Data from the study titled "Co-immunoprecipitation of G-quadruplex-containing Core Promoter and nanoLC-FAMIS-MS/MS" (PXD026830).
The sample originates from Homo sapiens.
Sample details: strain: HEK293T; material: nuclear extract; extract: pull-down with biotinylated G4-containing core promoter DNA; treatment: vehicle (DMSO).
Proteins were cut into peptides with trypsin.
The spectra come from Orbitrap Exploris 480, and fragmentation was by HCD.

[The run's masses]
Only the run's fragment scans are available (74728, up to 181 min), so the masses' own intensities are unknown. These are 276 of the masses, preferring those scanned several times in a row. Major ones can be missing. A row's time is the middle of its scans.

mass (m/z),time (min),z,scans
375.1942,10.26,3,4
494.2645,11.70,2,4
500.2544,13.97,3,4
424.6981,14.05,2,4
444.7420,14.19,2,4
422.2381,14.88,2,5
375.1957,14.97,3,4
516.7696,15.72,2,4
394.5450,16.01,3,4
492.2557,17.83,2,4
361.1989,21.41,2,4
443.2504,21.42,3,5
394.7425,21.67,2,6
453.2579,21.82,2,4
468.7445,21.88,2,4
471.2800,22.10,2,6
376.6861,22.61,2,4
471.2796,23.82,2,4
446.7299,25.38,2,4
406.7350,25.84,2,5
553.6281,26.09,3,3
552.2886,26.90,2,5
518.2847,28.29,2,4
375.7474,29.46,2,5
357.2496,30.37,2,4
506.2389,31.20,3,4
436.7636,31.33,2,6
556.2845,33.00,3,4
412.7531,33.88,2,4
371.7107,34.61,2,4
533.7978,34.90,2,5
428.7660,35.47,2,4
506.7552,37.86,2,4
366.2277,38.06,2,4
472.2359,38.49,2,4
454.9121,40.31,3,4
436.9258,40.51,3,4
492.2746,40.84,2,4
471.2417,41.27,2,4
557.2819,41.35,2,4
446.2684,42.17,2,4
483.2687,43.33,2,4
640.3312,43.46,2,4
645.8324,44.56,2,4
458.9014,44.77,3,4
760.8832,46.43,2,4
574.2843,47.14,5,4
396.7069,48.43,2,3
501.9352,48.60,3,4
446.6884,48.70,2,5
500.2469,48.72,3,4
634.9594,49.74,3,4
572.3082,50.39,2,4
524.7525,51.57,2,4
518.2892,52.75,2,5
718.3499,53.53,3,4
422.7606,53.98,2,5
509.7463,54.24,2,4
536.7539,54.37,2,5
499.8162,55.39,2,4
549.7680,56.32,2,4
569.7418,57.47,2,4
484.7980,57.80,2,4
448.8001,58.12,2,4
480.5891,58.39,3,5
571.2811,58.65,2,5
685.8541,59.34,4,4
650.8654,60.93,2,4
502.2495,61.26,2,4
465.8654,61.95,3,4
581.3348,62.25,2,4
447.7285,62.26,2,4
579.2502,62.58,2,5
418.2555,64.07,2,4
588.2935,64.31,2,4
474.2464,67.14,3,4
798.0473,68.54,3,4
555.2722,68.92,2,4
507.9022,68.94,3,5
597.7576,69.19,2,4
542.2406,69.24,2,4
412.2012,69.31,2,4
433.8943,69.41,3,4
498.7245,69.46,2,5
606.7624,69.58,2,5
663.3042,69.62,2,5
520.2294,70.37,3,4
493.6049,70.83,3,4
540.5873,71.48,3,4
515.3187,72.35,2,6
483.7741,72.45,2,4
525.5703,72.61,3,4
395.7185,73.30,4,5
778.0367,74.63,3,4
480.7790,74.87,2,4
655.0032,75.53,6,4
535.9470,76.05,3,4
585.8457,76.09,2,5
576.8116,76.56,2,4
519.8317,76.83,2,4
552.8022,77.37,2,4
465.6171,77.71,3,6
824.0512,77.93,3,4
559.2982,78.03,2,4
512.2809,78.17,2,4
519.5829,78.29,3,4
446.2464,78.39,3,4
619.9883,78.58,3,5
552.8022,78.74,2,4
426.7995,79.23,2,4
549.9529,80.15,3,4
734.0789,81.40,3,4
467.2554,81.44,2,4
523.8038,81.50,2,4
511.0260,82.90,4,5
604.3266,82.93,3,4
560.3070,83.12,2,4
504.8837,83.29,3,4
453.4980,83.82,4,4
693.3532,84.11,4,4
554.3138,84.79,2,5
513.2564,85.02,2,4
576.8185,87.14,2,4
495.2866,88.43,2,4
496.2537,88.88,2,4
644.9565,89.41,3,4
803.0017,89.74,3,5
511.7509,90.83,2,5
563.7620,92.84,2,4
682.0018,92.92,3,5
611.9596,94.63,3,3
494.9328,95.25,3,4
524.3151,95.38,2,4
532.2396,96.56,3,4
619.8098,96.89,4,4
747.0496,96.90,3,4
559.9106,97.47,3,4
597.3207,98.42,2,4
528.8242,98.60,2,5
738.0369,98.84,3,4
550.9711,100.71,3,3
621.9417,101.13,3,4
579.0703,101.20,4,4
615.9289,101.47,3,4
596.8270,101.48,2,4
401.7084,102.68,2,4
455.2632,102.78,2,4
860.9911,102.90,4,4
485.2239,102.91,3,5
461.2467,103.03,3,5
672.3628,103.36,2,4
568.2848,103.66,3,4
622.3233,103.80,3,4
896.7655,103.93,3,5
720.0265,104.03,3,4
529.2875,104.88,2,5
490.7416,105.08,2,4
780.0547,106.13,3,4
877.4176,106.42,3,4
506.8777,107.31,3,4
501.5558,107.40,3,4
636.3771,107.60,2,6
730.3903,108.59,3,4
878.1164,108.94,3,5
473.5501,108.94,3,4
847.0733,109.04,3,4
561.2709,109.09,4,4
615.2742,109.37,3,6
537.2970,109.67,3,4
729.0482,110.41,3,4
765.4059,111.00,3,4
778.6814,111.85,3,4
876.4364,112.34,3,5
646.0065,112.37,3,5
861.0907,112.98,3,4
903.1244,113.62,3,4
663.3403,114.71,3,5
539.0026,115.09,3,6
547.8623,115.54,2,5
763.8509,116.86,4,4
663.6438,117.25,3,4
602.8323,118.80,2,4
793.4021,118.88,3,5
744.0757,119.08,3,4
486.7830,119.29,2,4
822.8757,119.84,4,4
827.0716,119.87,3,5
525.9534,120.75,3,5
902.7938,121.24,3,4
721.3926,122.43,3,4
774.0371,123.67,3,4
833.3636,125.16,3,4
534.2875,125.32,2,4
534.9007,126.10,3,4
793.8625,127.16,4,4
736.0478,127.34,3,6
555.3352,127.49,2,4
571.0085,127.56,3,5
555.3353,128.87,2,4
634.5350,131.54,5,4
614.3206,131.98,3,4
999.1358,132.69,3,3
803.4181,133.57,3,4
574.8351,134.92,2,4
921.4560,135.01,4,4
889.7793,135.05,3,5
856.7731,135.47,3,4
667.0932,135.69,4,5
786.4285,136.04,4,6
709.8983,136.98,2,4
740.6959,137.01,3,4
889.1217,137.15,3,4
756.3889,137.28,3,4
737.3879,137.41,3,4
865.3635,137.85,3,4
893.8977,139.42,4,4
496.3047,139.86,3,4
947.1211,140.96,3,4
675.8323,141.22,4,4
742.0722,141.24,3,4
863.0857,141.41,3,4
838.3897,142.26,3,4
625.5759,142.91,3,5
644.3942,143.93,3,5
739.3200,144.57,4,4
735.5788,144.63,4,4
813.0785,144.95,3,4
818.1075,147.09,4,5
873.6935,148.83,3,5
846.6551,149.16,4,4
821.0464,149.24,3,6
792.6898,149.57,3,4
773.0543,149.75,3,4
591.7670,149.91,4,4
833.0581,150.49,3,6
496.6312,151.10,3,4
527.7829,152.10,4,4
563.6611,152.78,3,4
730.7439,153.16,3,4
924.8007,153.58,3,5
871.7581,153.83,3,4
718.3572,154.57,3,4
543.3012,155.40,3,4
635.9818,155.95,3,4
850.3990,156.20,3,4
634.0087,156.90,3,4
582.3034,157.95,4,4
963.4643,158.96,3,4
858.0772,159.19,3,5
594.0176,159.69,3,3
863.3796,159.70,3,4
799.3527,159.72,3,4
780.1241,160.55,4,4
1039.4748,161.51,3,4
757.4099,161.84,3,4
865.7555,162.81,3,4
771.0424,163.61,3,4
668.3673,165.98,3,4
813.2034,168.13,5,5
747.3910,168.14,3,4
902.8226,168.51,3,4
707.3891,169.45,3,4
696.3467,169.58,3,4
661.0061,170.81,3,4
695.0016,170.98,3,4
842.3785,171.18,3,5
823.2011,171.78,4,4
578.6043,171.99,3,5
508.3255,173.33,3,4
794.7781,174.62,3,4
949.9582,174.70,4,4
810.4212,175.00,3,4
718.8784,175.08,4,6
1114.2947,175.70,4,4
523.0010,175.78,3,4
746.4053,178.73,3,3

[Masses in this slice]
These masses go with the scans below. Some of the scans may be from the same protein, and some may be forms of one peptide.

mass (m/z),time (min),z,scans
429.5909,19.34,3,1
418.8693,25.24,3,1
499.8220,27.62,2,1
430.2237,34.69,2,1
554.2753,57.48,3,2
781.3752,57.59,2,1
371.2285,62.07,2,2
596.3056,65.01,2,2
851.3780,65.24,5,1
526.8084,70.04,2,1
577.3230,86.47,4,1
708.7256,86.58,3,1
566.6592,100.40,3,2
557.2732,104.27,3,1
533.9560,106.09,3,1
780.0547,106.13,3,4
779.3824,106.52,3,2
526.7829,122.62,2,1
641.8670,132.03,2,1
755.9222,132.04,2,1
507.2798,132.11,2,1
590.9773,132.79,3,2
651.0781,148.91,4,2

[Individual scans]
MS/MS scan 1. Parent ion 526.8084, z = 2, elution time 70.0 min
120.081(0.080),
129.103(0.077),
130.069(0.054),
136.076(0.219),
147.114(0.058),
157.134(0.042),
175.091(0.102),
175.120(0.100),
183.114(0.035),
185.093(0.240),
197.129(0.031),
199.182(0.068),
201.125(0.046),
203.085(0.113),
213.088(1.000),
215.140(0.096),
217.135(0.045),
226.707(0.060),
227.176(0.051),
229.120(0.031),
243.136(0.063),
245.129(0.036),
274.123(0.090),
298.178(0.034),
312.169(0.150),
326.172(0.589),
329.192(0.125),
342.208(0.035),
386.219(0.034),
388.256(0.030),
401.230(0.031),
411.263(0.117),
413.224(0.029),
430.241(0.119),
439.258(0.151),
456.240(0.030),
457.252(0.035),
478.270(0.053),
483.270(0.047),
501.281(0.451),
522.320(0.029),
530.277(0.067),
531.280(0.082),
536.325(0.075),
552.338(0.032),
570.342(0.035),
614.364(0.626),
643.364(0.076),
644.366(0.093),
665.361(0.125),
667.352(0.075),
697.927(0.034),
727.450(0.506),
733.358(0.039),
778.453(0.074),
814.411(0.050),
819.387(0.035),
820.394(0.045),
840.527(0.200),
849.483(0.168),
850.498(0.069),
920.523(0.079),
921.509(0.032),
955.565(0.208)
Peak labels: y(1) (175.120); y(3) (329.192); y(4) (430.241); y(5) (501.281); y(6) (614.364); y(7) (727.450); y(8) (840.527); y(9) (955.565); b(2) (213.088); b(3) (326.172); b(4) (439.258); b(5) (552.338); y(3)-17 (312.169); y(5)-18 (483.270); a(2) (185.093); a(3) (298.178); a(4) (411.263); int(IL-28) (199.182); int(DI-28) (201.125); int(IL) (227.176); int(DI) (229.120)
Matches:
1. PDILIATPGR (confidence 0.50)
2. PDIIIATPGR (confidence 0.50)
The sequence fits with Ile and with Leu.

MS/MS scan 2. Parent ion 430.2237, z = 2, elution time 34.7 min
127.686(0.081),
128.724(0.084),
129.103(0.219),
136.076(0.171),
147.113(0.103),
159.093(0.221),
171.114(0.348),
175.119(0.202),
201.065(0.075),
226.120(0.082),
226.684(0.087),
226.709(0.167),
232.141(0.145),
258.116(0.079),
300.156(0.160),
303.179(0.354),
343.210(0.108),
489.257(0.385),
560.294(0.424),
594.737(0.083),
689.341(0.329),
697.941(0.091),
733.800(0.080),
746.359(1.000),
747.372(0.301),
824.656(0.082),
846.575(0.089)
Peak labels: y(1) (175.119); y(2) (232.141); y(3) (303.179); y(4) (489.257); y(5) (560.294); y(6) (689.341); y(7) (746.359); b(2) (171.114); b(3) (300.156); imm W (159.093)
Matches:
1. LGEAWAGR (confidence 0.99)

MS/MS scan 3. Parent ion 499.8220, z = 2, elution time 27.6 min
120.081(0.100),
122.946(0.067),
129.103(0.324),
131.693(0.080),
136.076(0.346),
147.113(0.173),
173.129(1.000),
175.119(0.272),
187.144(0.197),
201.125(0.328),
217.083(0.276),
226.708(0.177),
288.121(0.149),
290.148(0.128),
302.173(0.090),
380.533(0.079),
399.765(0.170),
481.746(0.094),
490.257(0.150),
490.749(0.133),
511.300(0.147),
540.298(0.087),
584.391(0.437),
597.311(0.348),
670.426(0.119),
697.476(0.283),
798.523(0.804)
Peak labels: y(1) (147.113); y(5) (584.391); y(6) (697.476); y(7) (798.523); y(7)^2+ (399.765); b(2) (201.125); b(3) (302.173); y(1)-18 (129.103); a(2) (173.129)
Matches:
1. SLTLARPLK (confidence 0.98)

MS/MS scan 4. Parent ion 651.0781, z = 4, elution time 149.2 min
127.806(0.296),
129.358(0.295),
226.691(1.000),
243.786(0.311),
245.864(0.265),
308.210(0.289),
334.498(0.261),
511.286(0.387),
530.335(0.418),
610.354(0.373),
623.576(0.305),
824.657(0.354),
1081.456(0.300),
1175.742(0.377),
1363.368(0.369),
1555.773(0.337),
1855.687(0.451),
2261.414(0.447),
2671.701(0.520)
Peak labels: y(4) (530.335); b(5) (511.286); b(6) (610.354); b(10)-17 (1081.456)
Matches:
1. VPQSVVDEEDSGLQSTLEASLELR (confidence 0.60)

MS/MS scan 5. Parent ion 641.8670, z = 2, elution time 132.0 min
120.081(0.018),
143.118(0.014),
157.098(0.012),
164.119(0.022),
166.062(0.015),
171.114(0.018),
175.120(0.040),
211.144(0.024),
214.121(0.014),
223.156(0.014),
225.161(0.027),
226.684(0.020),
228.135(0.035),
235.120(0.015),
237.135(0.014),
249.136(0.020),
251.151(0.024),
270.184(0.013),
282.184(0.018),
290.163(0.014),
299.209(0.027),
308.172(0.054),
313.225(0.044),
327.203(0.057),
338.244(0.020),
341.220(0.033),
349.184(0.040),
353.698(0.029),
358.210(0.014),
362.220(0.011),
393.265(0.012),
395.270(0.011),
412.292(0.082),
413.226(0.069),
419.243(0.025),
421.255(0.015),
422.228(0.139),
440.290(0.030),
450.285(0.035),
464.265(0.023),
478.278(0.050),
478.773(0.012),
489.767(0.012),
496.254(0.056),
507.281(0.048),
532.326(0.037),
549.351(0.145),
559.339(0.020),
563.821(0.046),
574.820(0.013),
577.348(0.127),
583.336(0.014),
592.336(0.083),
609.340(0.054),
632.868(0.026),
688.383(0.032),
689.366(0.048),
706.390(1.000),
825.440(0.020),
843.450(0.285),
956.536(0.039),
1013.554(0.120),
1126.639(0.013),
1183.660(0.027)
Peak labels: y(1) (175.120); y(3) (349.184); y(4) (496.254); y(5) (609.340); y(6) (706.390); y(6)^2+ (353.698); y(7) (843.450); y(7)^2+ (422.228); y(8) (956.536); y(8)^2+ (478.773); y(9) (1013.554); y(9)^2+ (507.281); y(10) (1126.639); y(10)^2+ (563.821); y(11) (1183.660); y(11)^2+ (592.336); b(2) (157.098); b(3) (270.184); b(4) (327.203); b(5) (440.290); b(6) (577.348); y(6)-18 (688.383); y(6)-17 (689.366); y(7)-18 (825.440); y(7)-18^2+ (413.226); y(11)-18^2+ (583.336); b(6)-18 (559.339); a(4) (299.209); a(5) (412.292); a(6) (549.351); parent-18^2+ (632.868); int(GL-28) (143.118); int(GL) (171.114); int(PL) (211.144); int(LH-28) (223.156); int(GLG) (228.135); int(HP) (235.120); int(LH) (251.151); int(GLH) (308.172); int(GLGL) (341.220); int(LGLH) (421.255); imm F (120.081)
Matches:
1. VGLGLHPLFSSR (confidence 0.99)

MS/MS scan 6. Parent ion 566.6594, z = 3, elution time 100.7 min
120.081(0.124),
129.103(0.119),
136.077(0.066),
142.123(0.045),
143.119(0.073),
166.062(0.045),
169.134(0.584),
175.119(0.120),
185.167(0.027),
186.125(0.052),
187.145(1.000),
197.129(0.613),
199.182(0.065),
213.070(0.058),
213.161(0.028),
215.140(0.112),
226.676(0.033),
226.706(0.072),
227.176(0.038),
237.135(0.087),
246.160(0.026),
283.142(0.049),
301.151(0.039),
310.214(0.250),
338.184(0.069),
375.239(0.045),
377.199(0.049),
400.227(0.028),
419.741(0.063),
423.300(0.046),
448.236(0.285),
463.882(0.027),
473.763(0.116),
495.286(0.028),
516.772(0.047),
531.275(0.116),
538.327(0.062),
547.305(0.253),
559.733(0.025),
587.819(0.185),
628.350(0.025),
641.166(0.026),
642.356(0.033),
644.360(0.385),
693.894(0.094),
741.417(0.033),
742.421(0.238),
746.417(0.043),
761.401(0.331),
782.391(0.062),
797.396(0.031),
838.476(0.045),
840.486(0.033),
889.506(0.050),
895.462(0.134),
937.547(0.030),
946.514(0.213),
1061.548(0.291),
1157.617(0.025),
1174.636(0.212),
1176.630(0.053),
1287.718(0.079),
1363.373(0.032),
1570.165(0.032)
Peak labels: y(1) (175.119); y(2) (246.160); y(3) (377.199); y(4) (448.236); y(5) (547.305); y(7) (761.401); y(8) (889.506); y(9) (946.514); y(9)^2+ (473.763); y(10) (1061.548); y(10)^2+ (531.275); y(11) (1174.636); y(11)^2+ (587.819); y(12) (1287.718); y(12)^2+ (644.360); y(13)^2+ (693.894); y(14)^2+ (742.421); y(14)^3+ (495.286); b(2) (215.140); y(11)-17 (1157.617); b(2)-18 (197.129); a(2) (187.145); int(VI-28) (185.167); int(GK) (186.125); int(IL-28) (199.182); int(VI) (213.161); int(IL) (227.176); int(DGK) (301.151); int(IPV) (310.214); int(IPVI) (423.300); int(PVILD) (538.327)
Matches:
1. TIPVILDGKDVVAMAR (confidence 0.99)

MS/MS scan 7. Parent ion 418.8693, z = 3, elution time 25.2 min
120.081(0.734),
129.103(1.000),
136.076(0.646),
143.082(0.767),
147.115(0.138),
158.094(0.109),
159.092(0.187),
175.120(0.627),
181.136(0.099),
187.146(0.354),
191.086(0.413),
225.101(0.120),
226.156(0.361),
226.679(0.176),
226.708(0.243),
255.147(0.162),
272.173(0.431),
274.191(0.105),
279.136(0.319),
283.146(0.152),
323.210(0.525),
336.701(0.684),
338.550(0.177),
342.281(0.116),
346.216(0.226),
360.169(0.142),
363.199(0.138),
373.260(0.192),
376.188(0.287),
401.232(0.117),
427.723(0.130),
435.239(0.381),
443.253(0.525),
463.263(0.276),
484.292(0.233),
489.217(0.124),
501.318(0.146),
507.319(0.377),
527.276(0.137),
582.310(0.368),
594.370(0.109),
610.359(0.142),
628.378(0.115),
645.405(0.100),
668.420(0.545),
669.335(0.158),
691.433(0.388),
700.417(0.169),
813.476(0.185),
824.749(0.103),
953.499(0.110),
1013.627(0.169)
Peak labels: y(1) (175.120); y(2) (272.173); y(3) (435.239); y(4) (582.310); y(5) (669.335); b(3) (360.169); b(4) (489.217); y(1)-17 (158.094); y(2)-17 (255.147); y(4)-17^2+ (283.146); imm F (120.081); imm Y (136.076)
Matches:
1. C[Carbamidomethyl]KAEPSFYPR (confidence 0.99)

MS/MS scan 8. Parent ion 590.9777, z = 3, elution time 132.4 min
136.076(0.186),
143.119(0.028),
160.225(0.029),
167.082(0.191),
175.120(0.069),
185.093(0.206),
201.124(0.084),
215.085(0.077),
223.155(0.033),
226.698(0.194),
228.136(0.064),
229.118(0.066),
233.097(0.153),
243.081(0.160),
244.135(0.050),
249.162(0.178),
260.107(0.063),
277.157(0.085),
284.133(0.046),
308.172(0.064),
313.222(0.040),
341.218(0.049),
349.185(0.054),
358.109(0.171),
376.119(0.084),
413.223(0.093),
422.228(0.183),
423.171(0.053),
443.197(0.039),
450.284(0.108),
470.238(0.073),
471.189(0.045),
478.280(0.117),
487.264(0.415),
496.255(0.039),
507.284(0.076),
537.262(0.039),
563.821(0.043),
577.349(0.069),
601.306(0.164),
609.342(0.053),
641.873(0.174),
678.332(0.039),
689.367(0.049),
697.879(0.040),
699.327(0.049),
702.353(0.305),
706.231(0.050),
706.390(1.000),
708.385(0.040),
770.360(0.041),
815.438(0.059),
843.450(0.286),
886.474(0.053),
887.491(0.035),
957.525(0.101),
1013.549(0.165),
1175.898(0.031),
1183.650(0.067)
Relative to scan 5, the neutral mass is about 488.19 Da heavier. The peaks in common include scan 5's y(5), y(6), y(7), y(7)^2+, y(9), y(9)^2+, y(10)^2+ and y(11).
Peak labels: y(1) (175.120); y(3) (349.185); y(4) (496.255); y(5) (609.342); y(6) (706.390); y(7) (843.450); y(7)^2+ (422.228); y(9) (1013.549); y(9)^2+ (507.284); y(10)^2+ (563.821); y(11) (1183.650); y(12)^2+ (641.873); b(3) (376.119); y(6)-17 (689.367); y(7)-18^2+ (413.223); b(2)-18 (243.081); b(3)-18 (358.109); b(4)-18 (471.189); a(2) (233.097); int(DL-28) (201.124); int(GLG) (228.136); int(DL) (229.118); int(GLH) (308.172); int(GLGL) (341.218)
Matches:
1. EMDLVGLGLHPLFSSR (confidence 0.99)
Further peaks fit a co-eluting peptide: YIMQYIAAITNPSQR, 3+, precursor 590.31. Ions: b(2) (277.157); y(4) (487.264); y(5) (601.306); y(6) (702.353); y(7) (815.438); y(8) (886.474)

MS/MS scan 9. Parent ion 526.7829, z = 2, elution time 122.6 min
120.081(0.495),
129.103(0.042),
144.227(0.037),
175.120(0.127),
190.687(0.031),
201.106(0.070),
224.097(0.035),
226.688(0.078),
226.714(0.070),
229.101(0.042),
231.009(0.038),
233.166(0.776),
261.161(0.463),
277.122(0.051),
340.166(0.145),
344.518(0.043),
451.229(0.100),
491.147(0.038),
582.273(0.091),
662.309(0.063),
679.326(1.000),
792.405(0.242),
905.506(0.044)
Peak labels: y(1) (175.120); y(3) (451.229); y(4) (582.273); y(5) (679.326); y(5)^2+ (340.166); y(6) (792.405); y(7) (905.506); b(2) (261.161); a(2) (233.166); int(PM-28) (201.106); int(PM) (229.101); int(FE) (277.122); imm F (120.081)
Matches:
1. FLLPMFER (confidence 0.99)

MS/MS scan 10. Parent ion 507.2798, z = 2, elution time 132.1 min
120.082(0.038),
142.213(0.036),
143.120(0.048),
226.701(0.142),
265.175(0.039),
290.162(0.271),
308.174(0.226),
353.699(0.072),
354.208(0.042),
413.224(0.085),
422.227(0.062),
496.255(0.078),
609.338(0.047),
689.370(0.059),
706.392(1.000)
Against scan 5, the neutral mass is about 269.17 Da lighter. Recurring here: scan 5's y(4), y(5), y(6), y(6)^2+ and y(7)^2+. Shifted by that mass: that scan's b(6) to 308.174 (b(3) here).
Peak labels: y(4) (496.255); y(5) (609.338); y(6) (706.392); y(6)^2+ (353.699); y(7)^2+ (422.227); b(3) (308.174); y(6)-17 (689.370); y(7)-18^2+ (413.224); b(3)-18 (290.162); a(2) (143.120); imm F (120.082)
Matches:
1. GLHPLFSSR (confidence 0.99)

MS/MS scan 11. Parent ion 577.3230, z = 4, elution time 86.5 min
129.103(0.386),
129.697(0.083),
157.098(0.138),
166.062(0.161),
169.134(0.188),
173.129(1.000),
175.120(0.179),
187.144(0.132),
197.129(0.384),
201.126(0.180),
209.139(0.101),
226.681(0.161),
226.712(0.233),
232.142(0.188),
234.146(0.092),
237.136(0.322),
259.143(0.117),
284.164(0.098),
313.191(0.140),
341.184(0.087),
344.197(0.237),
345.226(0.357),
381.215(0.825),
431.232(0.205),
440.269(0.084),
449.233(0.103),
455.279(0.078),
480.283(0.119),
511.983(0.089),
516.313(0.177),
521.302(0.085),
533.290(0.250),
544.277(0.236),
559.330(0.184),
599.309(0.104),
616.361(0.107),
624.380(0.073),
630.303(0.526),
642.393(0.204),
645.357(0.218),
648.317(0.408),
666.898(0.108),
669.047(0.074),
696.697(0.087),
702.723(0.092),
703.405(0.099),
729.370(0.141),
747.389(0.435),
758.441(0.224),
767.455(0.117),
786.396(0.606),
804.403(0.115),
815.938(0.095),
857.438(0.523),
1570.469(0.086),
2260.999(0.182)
Peak labels: none made
Matches: unassigned

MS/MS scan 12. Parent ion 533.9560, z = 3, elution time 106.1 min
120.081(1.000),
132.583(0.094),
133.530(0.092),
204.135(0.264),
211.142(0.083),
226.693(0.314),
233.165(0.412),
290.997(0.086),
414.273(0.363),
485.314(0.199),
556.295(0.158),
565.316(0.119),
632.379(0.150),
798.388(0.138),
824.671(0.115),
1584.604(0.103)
Peak labels: y(2) (204.135); y(4) (414.273); y(5) (485.314); y(6) (632.379); y(11)^2+ (556.295); b(7) (798.388); a(2) (233.165); imm F (120.081)
Matches:
1. FLLDHGDVAFAPLGK (confidence 0.90)

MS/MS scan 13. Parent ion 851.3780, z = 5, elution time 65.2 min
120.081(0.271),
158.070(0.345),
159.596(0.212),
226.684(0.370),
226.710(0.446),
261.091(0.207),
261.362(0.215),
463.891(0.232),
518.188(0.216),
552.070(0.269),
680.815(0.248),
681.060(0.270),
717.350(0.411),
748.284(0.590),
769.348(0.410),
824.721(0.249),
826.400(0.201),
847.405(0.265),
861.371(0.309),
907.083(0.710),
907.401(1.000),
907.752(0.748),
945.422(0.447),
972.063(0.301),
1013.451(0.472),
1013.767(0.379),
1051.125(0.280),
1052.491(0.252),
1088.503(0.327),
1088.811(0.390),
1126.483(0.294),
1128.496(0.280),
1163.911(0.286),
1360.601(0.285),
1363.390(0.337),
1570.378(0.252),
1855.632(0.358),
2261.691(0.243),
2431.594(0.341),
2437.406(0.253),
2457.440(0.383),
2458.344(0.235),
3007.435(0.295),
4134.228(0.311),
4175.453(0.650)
Peak labels: y(6) (717.350); y(22)^3+ (907.083); y(26)^3+ (1051.125); b(2) (261.091); b(4) (518.188); b(6) (748.284); b(7) (861.371); imm F (120.081)
Matches:
1. MEEQTEILQNGFNPEEDKC[Carbamidomethyl]NNC[Carbamidomethyl]DQELNKKPQDETK (confidence 0.60)

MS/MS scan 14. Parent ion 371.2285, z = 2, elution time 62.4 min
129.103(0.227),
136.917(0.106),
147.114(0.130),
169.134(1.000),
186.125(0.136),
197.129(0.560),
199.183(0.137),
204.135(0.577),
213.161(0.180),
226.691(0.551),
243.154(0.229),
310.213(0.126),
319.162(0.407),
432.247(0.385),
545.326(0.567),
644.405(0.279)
Peak labels: y(1) (147.114); y(2) (204.135); y(3) (319.162); y(4) (432.247); y(5) (545.326); y(6) (644.405); b(2) (197.129); b(3) (310.213); y(1)-18 (129.103); y(2)-18 (186.125); a(2) (169.134); int(VI) (213.161)
Matches:
1. PVILDGK (confidence 0.99)

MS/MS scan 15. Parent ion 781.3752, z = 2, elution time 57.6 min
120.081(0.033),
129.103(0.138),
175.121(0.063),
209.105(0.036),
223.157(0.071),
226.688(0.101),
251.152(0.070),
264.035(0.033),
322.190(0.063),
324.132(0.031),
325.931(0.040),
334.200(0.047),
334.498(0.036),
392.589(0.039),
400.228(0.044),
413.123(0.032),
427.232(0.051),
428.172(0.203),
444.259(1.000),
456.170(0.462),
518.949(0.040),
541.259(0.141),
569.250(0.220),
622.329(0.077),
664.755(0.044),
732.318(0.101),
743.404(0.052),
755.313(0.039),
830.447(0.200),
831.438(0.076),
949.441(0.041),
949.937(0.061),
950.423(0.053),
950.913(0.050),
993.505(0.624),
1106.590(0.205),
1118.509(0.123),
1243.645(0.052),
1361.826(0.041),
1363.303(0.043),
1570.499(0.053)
Peak labels: y(1) (175.121); y(4) (444.259); y(7) (743.404); y(8) (830.447); y(9) (993.505); y(10) (1106.590); y(11) (1243.645); y(11)^2+ (622.329); b(4) (456.170); b(5) (569.250); b(6) (732.318); b(10) (1118.509); y(4)-17 (427.232); a(4) (428.172); a(5) (541.259); int(AH) (209.105); int(HI-28) (223.157); int(HI) (251.152); int(AHI) (322.190)
Matches:
1. SC[Carbamidomethyl]AHIYSALDPTAR (confidence 0.99)

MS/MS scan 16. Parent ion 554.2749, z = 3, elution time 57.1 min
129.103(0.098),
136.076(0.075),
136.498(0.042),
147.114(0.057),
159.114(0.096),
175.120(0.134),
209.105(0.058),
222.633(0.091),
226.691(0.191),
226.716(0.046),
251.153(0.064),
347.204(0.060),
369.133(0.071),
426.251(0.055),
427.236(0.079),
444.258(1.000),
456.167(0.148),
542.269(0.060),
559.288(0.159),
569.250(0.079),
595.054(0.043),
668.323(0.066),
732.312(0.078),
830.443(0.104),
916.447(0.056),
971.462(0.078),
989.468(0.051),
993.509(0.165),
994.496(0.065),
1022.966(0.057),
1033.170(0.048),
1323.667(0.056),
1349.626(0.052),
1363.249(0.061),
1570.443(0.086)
Against scan 15, this peptide measures about 99.07 Da heavier. Recurring here: that scan's y(1), y(4), y(8) and y(9). Shifted by that mass: that scan's b(5) to 668.323 (b(6) here).
Peak labels: y(1) (175.120); y(3) (347.204); y(4) (444.258); y(4)^2+ (222.633); y(5) (559.288); y(8) (830.443); y(9) (993.509); b(6) (668.323); b(9) (989.468); y(4)-18 (426.251); y(4)-17 (427.236); y(5)-17 (542.269); b(9)-18 (971.462); a(2) (159.114); int(AH) (209.105); int(HI) (251.153); int(SC[Carbamidomethyl]AH) (456.167); imm Y (136.076)
Matches:
1. VSC[Carbamidomethyl]AHIYSALDPTAR (confidence 0.99)

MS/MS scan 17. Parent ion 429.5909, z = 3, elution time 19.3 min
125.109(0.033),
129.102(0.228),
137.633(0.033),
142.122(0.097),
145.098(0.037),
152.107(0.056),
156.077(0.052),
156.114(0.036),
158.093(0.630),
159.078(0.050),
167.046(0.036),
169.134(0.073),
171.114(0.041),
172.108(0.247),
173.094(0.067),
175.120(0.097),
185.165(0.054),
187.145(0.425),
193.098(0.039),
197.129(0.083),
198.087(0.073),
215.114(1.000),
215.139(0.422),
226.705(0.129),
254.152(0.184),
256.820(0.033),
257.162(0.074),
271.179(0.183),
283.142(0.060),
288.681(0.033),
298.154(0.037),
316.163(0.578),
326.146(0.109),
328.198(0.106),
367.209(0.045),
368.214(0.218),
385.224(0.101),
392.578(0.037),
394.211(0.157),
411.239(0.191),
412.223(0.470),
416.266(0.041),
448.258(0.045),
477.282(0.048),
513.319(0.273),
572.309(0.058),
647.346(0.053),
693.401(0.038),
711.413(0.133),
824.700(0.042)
Peak labels: y(1) (175.120); y(3) (416.266); y(4) (513.319); y(4)^2+ (257.162); y(6) (711.413); b(4) (477.282); b(5)^2+ (288.681); y(1)-17 (158.093); y(6)-18 (693.401); b(6)-18^2+ (328.198)
Matches:
1. KGYKVPTPIQR (confidence 0.99)

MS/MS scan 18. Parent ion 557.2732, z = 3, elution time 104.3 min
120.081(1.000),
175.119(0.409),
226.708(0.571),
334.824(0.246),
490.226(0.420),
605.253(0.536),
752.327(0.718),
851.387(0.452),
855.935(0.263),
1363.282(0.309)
Peak labels: y(1) (175.119); y(4) (490.226); y(5) (605.253); y(6) (752.327); y(7) (851.387); imm F (120.081)
Matches:
1. LQSVEYVVFDEADR (confidence 0.90)

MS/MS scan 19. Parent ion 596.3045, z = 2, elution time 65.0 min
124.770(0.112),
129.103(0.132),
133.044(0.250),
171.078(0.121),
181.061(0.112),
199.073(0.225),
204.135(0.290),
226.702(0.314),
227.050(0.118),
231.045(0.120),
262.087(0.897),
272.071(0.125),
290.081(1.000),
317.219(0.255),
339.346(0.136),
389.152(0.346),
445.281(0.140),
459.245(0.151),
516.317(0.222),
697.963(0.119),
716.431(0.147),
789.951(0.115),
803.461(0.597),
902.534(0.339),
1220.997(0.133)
Peak labels: y(2) (204.135); y(3) (317.219); y(5) (445.281); y(6) (516.317); y(8) (716.431); y(9) (803.461); y(10) (902.534); b(2) (290.081); b(3) (389.152); y(1)-18 (129.103); b(2)-18 (272.071); a(1) (133.044); a(2) (262.087)
Matches:
1. C[Carbamidomethyl]EVSSLAGALGK (confidence 0.99)

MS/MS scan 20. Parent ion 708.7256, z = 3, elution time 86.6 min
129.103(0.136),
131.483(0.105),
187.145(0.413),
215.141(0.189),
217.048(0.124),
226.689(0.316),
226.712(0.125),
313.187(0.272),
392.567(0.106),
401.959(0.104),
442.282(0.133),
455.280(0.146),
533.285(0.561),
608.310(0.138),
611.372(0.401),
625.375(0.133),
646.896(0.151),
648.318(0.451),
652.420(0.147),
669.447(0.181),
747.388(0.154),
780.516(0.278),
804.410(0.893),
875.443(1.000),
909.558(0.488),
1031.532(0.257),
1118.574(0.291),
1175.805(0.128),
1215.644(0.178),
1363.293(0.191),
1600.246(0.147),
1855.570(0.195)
Peak labels: y(5) (533.285); y(6) (648.318); y(7) (747.388); y(8) (804.410); y(9) (875.443); y(11) (1031.532); y(12) (1118.574); y(13)^2+ (608.310); b(2) (215.141); b(4) (442.282); b(6) (652.420); b(7) (780.516); b(8) (909.558); b(8)^2+ (455.280); b(12)^2+ (625.375); a(2) (187.145)
Matches:
1. TLARPLKEPSGVAGVDGMLGR (confidence 0.99)

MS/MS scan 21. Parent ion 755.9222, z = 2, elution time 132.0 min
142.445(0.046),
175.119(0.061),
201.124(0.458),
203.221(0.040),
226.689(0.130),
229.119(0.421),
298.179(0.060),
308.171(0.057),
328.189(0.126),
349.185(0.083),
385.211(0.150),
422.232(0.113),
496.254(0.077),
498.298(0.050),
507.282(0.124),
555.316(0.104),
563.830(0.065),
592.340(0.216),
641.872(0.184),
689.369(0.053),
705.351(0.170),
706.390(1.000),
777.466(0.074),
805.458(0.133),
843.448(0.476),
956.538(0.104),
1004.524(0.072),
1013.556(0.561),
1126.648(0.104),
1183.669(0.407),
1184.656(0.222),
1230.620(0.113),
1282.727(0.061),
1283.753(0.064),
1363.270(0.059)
Against scan 5, this peptide measures about 228.11 Da heavier. Shared peaks include that scan's y(7)^2+, y(8), y(9), y(9)^2+, y(10), y(10)^2+, y(11) and y(11)^2+. Shifted by that mass: scan 5's b(2) to 385.211 (b(4) here), b(3) to 498.298 (b(5) here), b(4) to 555.316 (b(6) here), b(6) to 805.458 (b(8) here).
Peak labels: y(1) (175.119); y(3) (349.185); y(4) (496.254); y(6) (706.390); y(7) (843.448); y(7)^2+ (422.232); y(8) (956.538); y(9) (1013.556); y(9)^2+ (507.282); y(10) (1126.648); y(10)^2+ (563.830); y(11) (1183.669); y(11)^2+ (592.340); y(12) (1282.727); y(12)^2+ (641.872); b(2) (229.119); b(3) (328.189); b(4) (385.211); b(5) (498.298); b(6) (555.316); b(8) (805.458); y(6)-17 (689.369); a(2) (201.124); a(8) (777.466); int(GLH) (308.171)
Matches:
1. DLVGLGLHPLFSSR (confidence 0.99)

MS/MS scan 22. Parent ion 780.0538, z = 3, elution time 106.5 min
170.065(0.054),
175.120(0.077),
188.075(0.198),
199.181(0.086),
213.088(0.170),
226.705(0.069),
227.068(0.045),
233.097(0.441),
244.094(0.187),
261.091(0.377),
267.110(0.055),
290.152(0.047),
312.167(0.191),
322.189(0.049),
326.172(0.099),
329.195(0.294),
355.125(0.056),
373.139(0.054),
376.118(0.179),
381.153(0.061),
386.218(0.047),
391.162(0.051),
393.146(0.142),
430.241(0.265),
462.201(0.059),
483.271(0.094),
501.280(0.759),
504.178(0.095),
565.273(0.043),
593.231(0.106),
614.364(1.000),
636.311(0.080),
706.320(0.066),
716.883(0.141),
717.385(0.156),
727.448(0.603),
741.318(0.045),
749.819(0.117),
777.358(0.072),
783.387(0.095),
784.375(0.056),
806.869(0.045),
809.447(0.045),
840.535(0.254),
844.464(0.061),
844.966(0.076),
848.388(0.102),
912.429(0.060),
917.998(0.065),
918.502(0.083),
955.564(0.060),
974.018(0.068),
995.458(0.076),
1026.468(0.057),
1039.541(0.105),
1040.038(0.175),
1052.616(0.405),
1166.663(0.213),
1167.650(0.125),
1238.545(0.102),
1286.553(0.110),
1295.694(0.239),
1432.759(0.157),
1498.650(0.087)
Peak labels: y(1) (175.120); y(3) (329.195); y(4) (430.241); y(5) (501.280); y(6) (614.364); y(7) (727.448); y(8) (840.535); y(9) (955.564); y(10) (1052.616); y(11) (1166.663); y(12) (1295.694); y(13) (1432.759); y(13)^2+ (716.883); y(16)^2+ (844.464); y(17)^2+ (917.998); y(19)^2+ (1039.541); b(2) (261.091); b(3) (376.118); b(4) (504.178); b(11) (1286.553); b(13)^2+ (749.819); y(3)-17 (312.167); y(5)-18 (483.271); a(2) (233.097); int(PD) (213.088); int(DQ) (244.094); int(HE) (267.110); int(FAA) (290.152); int(ALH) (322.189); int(PDI) (326.172); int(EDQ-18) (355.125); int(EDQ) (373.139); int(HEN) (381.153); int(DQF) (391.162); int(DQFA) (462.201); y(13)^2+ 13C (717.385); y(16)^2+ 13C (844.966); y(17)^2+ 13C (918.502); y(19)^2+ 13C (1040.038)
Matches:
1. MEDQFAALHENPDIIIATPGR (confidence 0.99)

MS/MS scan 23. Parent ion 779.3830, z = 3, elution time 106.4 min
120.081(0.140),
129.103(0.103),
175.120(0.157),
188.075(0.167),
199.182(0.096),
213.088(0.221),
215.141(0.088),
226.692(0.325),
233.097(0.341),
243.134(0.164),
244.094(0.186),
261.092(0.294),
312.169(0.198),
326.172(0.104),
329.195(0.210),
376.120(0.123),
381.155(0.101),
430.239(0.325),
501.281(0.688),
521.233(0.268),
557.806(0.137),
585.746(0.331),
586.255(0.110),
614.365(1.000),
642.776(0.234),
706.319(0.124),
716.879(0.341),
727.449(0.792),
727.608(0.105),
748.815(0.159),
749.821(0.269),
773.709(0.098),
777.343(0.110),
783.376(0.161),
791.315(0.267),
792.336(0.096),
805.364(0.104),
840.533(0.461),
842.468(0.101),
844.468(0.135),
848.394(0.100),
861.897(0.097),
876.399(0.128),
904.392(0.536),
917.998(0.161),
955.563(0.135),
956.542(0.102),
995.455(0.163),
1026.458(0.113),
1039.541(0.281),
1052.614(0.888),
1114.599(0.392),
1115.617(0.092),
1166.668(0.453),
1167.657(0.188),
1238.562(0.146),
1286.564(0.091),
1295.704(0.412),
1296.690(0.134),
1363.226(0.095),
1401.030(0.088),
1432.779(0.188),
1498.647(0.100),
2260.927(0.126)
Against scan 22, this peptide measures about 2.01 Da lighter. Shared peaks include scan 22's y(10), y(11), y(12), y(13), y(13)^2+, y(16)^2+, y(17)^2+ and y(19)^2+. Moved by the same mass, divided by the ion's charge: scan 22's b(13)^2+ to 748.815.
Peak labels: y(1) (175.120); y(3) (329.195); y(4) (430.239); y(5) (501.281); y(6) (614.365); y(7) (727.449); y(8) (840.533); y(9) (955.563); y(10) (1052.614); y(11) (1166.668); y(12) (1295.704); y(13) (1432.779); y(13)^2+ (716.879); y(16)^2+ (844.468); y(17)^2+ (917.998); y(19)^2+ (1039.541); b(7) (791.315); b(8) (904.392); b(9)^2+ (521.233); b(10)^2+ (585.746); b(11)^2+ (642.776); b(13)^2+ (748.815); b(14)^2+ (805.364); b(15)^2+ (861.897); y(3)-17 (312.169); a(8) (876.399); parent-17^3+ (773.709); int(PD) (213.088); int(DQ) (244.094); int(PDI) (326.172); int(HEN) (381.155); imm F (120.081)
Matches:
1. M[Oxidation]E[Dehydrated]DQFAALHENPDIIIATPGR (confidence 0.80)
2. M[Oxidation]ED[Dehydrated]QFAALHENPDIIIATPGR (confidence 0.10)
Localization is not certain.

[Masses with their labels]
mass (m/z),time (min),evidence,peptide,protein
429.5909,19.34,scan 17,KGYKVPTPIQR,DDX54
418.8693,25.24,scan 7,C[Carbamidomethyl]KAEPSFYPR,NOL11
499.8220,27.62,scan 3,SLTLARPLK,DDX54
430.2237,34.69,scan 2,LGEAWAGR,TAF1C
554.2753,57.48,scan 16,VSC[Carbamidomethyl]AHIYSALDPTAR,DDX54
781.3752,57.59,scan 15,SC[Carbamidomethyl]AHIYSALDPTAR,DDX54
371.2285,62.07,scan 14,PVILDGK,DDX54
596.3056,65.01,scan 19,C[Carbamidomethyl]EVSSLAGALGK,NOL11
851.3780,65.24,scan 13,MEEQTEILQNGFNPEEDKC[Carbamidomethyl]NNC[Carbamidomethyl]DQELNKKPQDETK (uncertain),"NOL11, if the peptide is right"
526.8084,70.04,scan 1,PDILIATPGR (I or L uncertain),DDX54 (or a close relative)
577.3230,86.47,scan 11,unassigned,-
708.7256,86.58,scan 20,TLARPLKEPSGVAGVDGMLGR,DDX54
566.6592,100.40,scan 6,TIPVILDGKDVVAMAR,DDX54
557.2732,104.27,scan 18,LQSVEYVVFDEADR,DDX54
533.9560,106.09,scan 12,FLLDHGDVAFAPLGK,TAF1C
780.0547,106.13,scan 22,MEDQFAALHENPDIIIATPGR,DDX54
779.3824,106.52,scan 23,M[Oxidation]E[Dehydrated]DQFAALHENPDIIIATPGR (site uncertain),DDX54
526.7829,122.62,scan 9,FLLPMFER,DDX54
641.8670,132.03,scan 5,VGLGLHPLFSSR,DDX54
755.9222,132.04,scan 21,DLVGLGLHPLFSSR,DDX54
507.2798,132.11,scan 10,GLHPLFSSR,DDX54
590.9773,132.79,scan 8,EMDLVGLGLHPLFSSR,DDX54
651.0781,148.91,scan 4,VPQSVVDEEDSGLQSTLEASLELR (uncertain),"DDX54, if the peptide is right"

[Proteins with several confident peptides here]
- Scans 1, 3, 5, 6, 8, 9, 10, 14, 15, 16, 17, 18, 20, 21, 22 and 23: 15 peptides of ATP-dependent RNA helicase DDX54 (DDX54, Q8TDD1). These scans cover residues 114-124, 126-141, 150-157, 206-226, 238-251, 363-377, 460-482 and 536-551 of its 881 residues. 1 of the peptides could also come from a close relative. Scan 4 may belong here too.
- Scans 2 and 12: 2 peptides of TATA box-binding protein-associated factor RNA polymerase I subunit C (TAF1C, Q15572). These scans cover residues 110-124 and 721-728 of its 869 residues.
- Scans 7 and 19: 2 peptides of Nucleolar protein 11 (NOL11, Q9H8H0). These scans cover residues 333-344 and 444-453 of its 719 residues. Scan 13 may belong here too.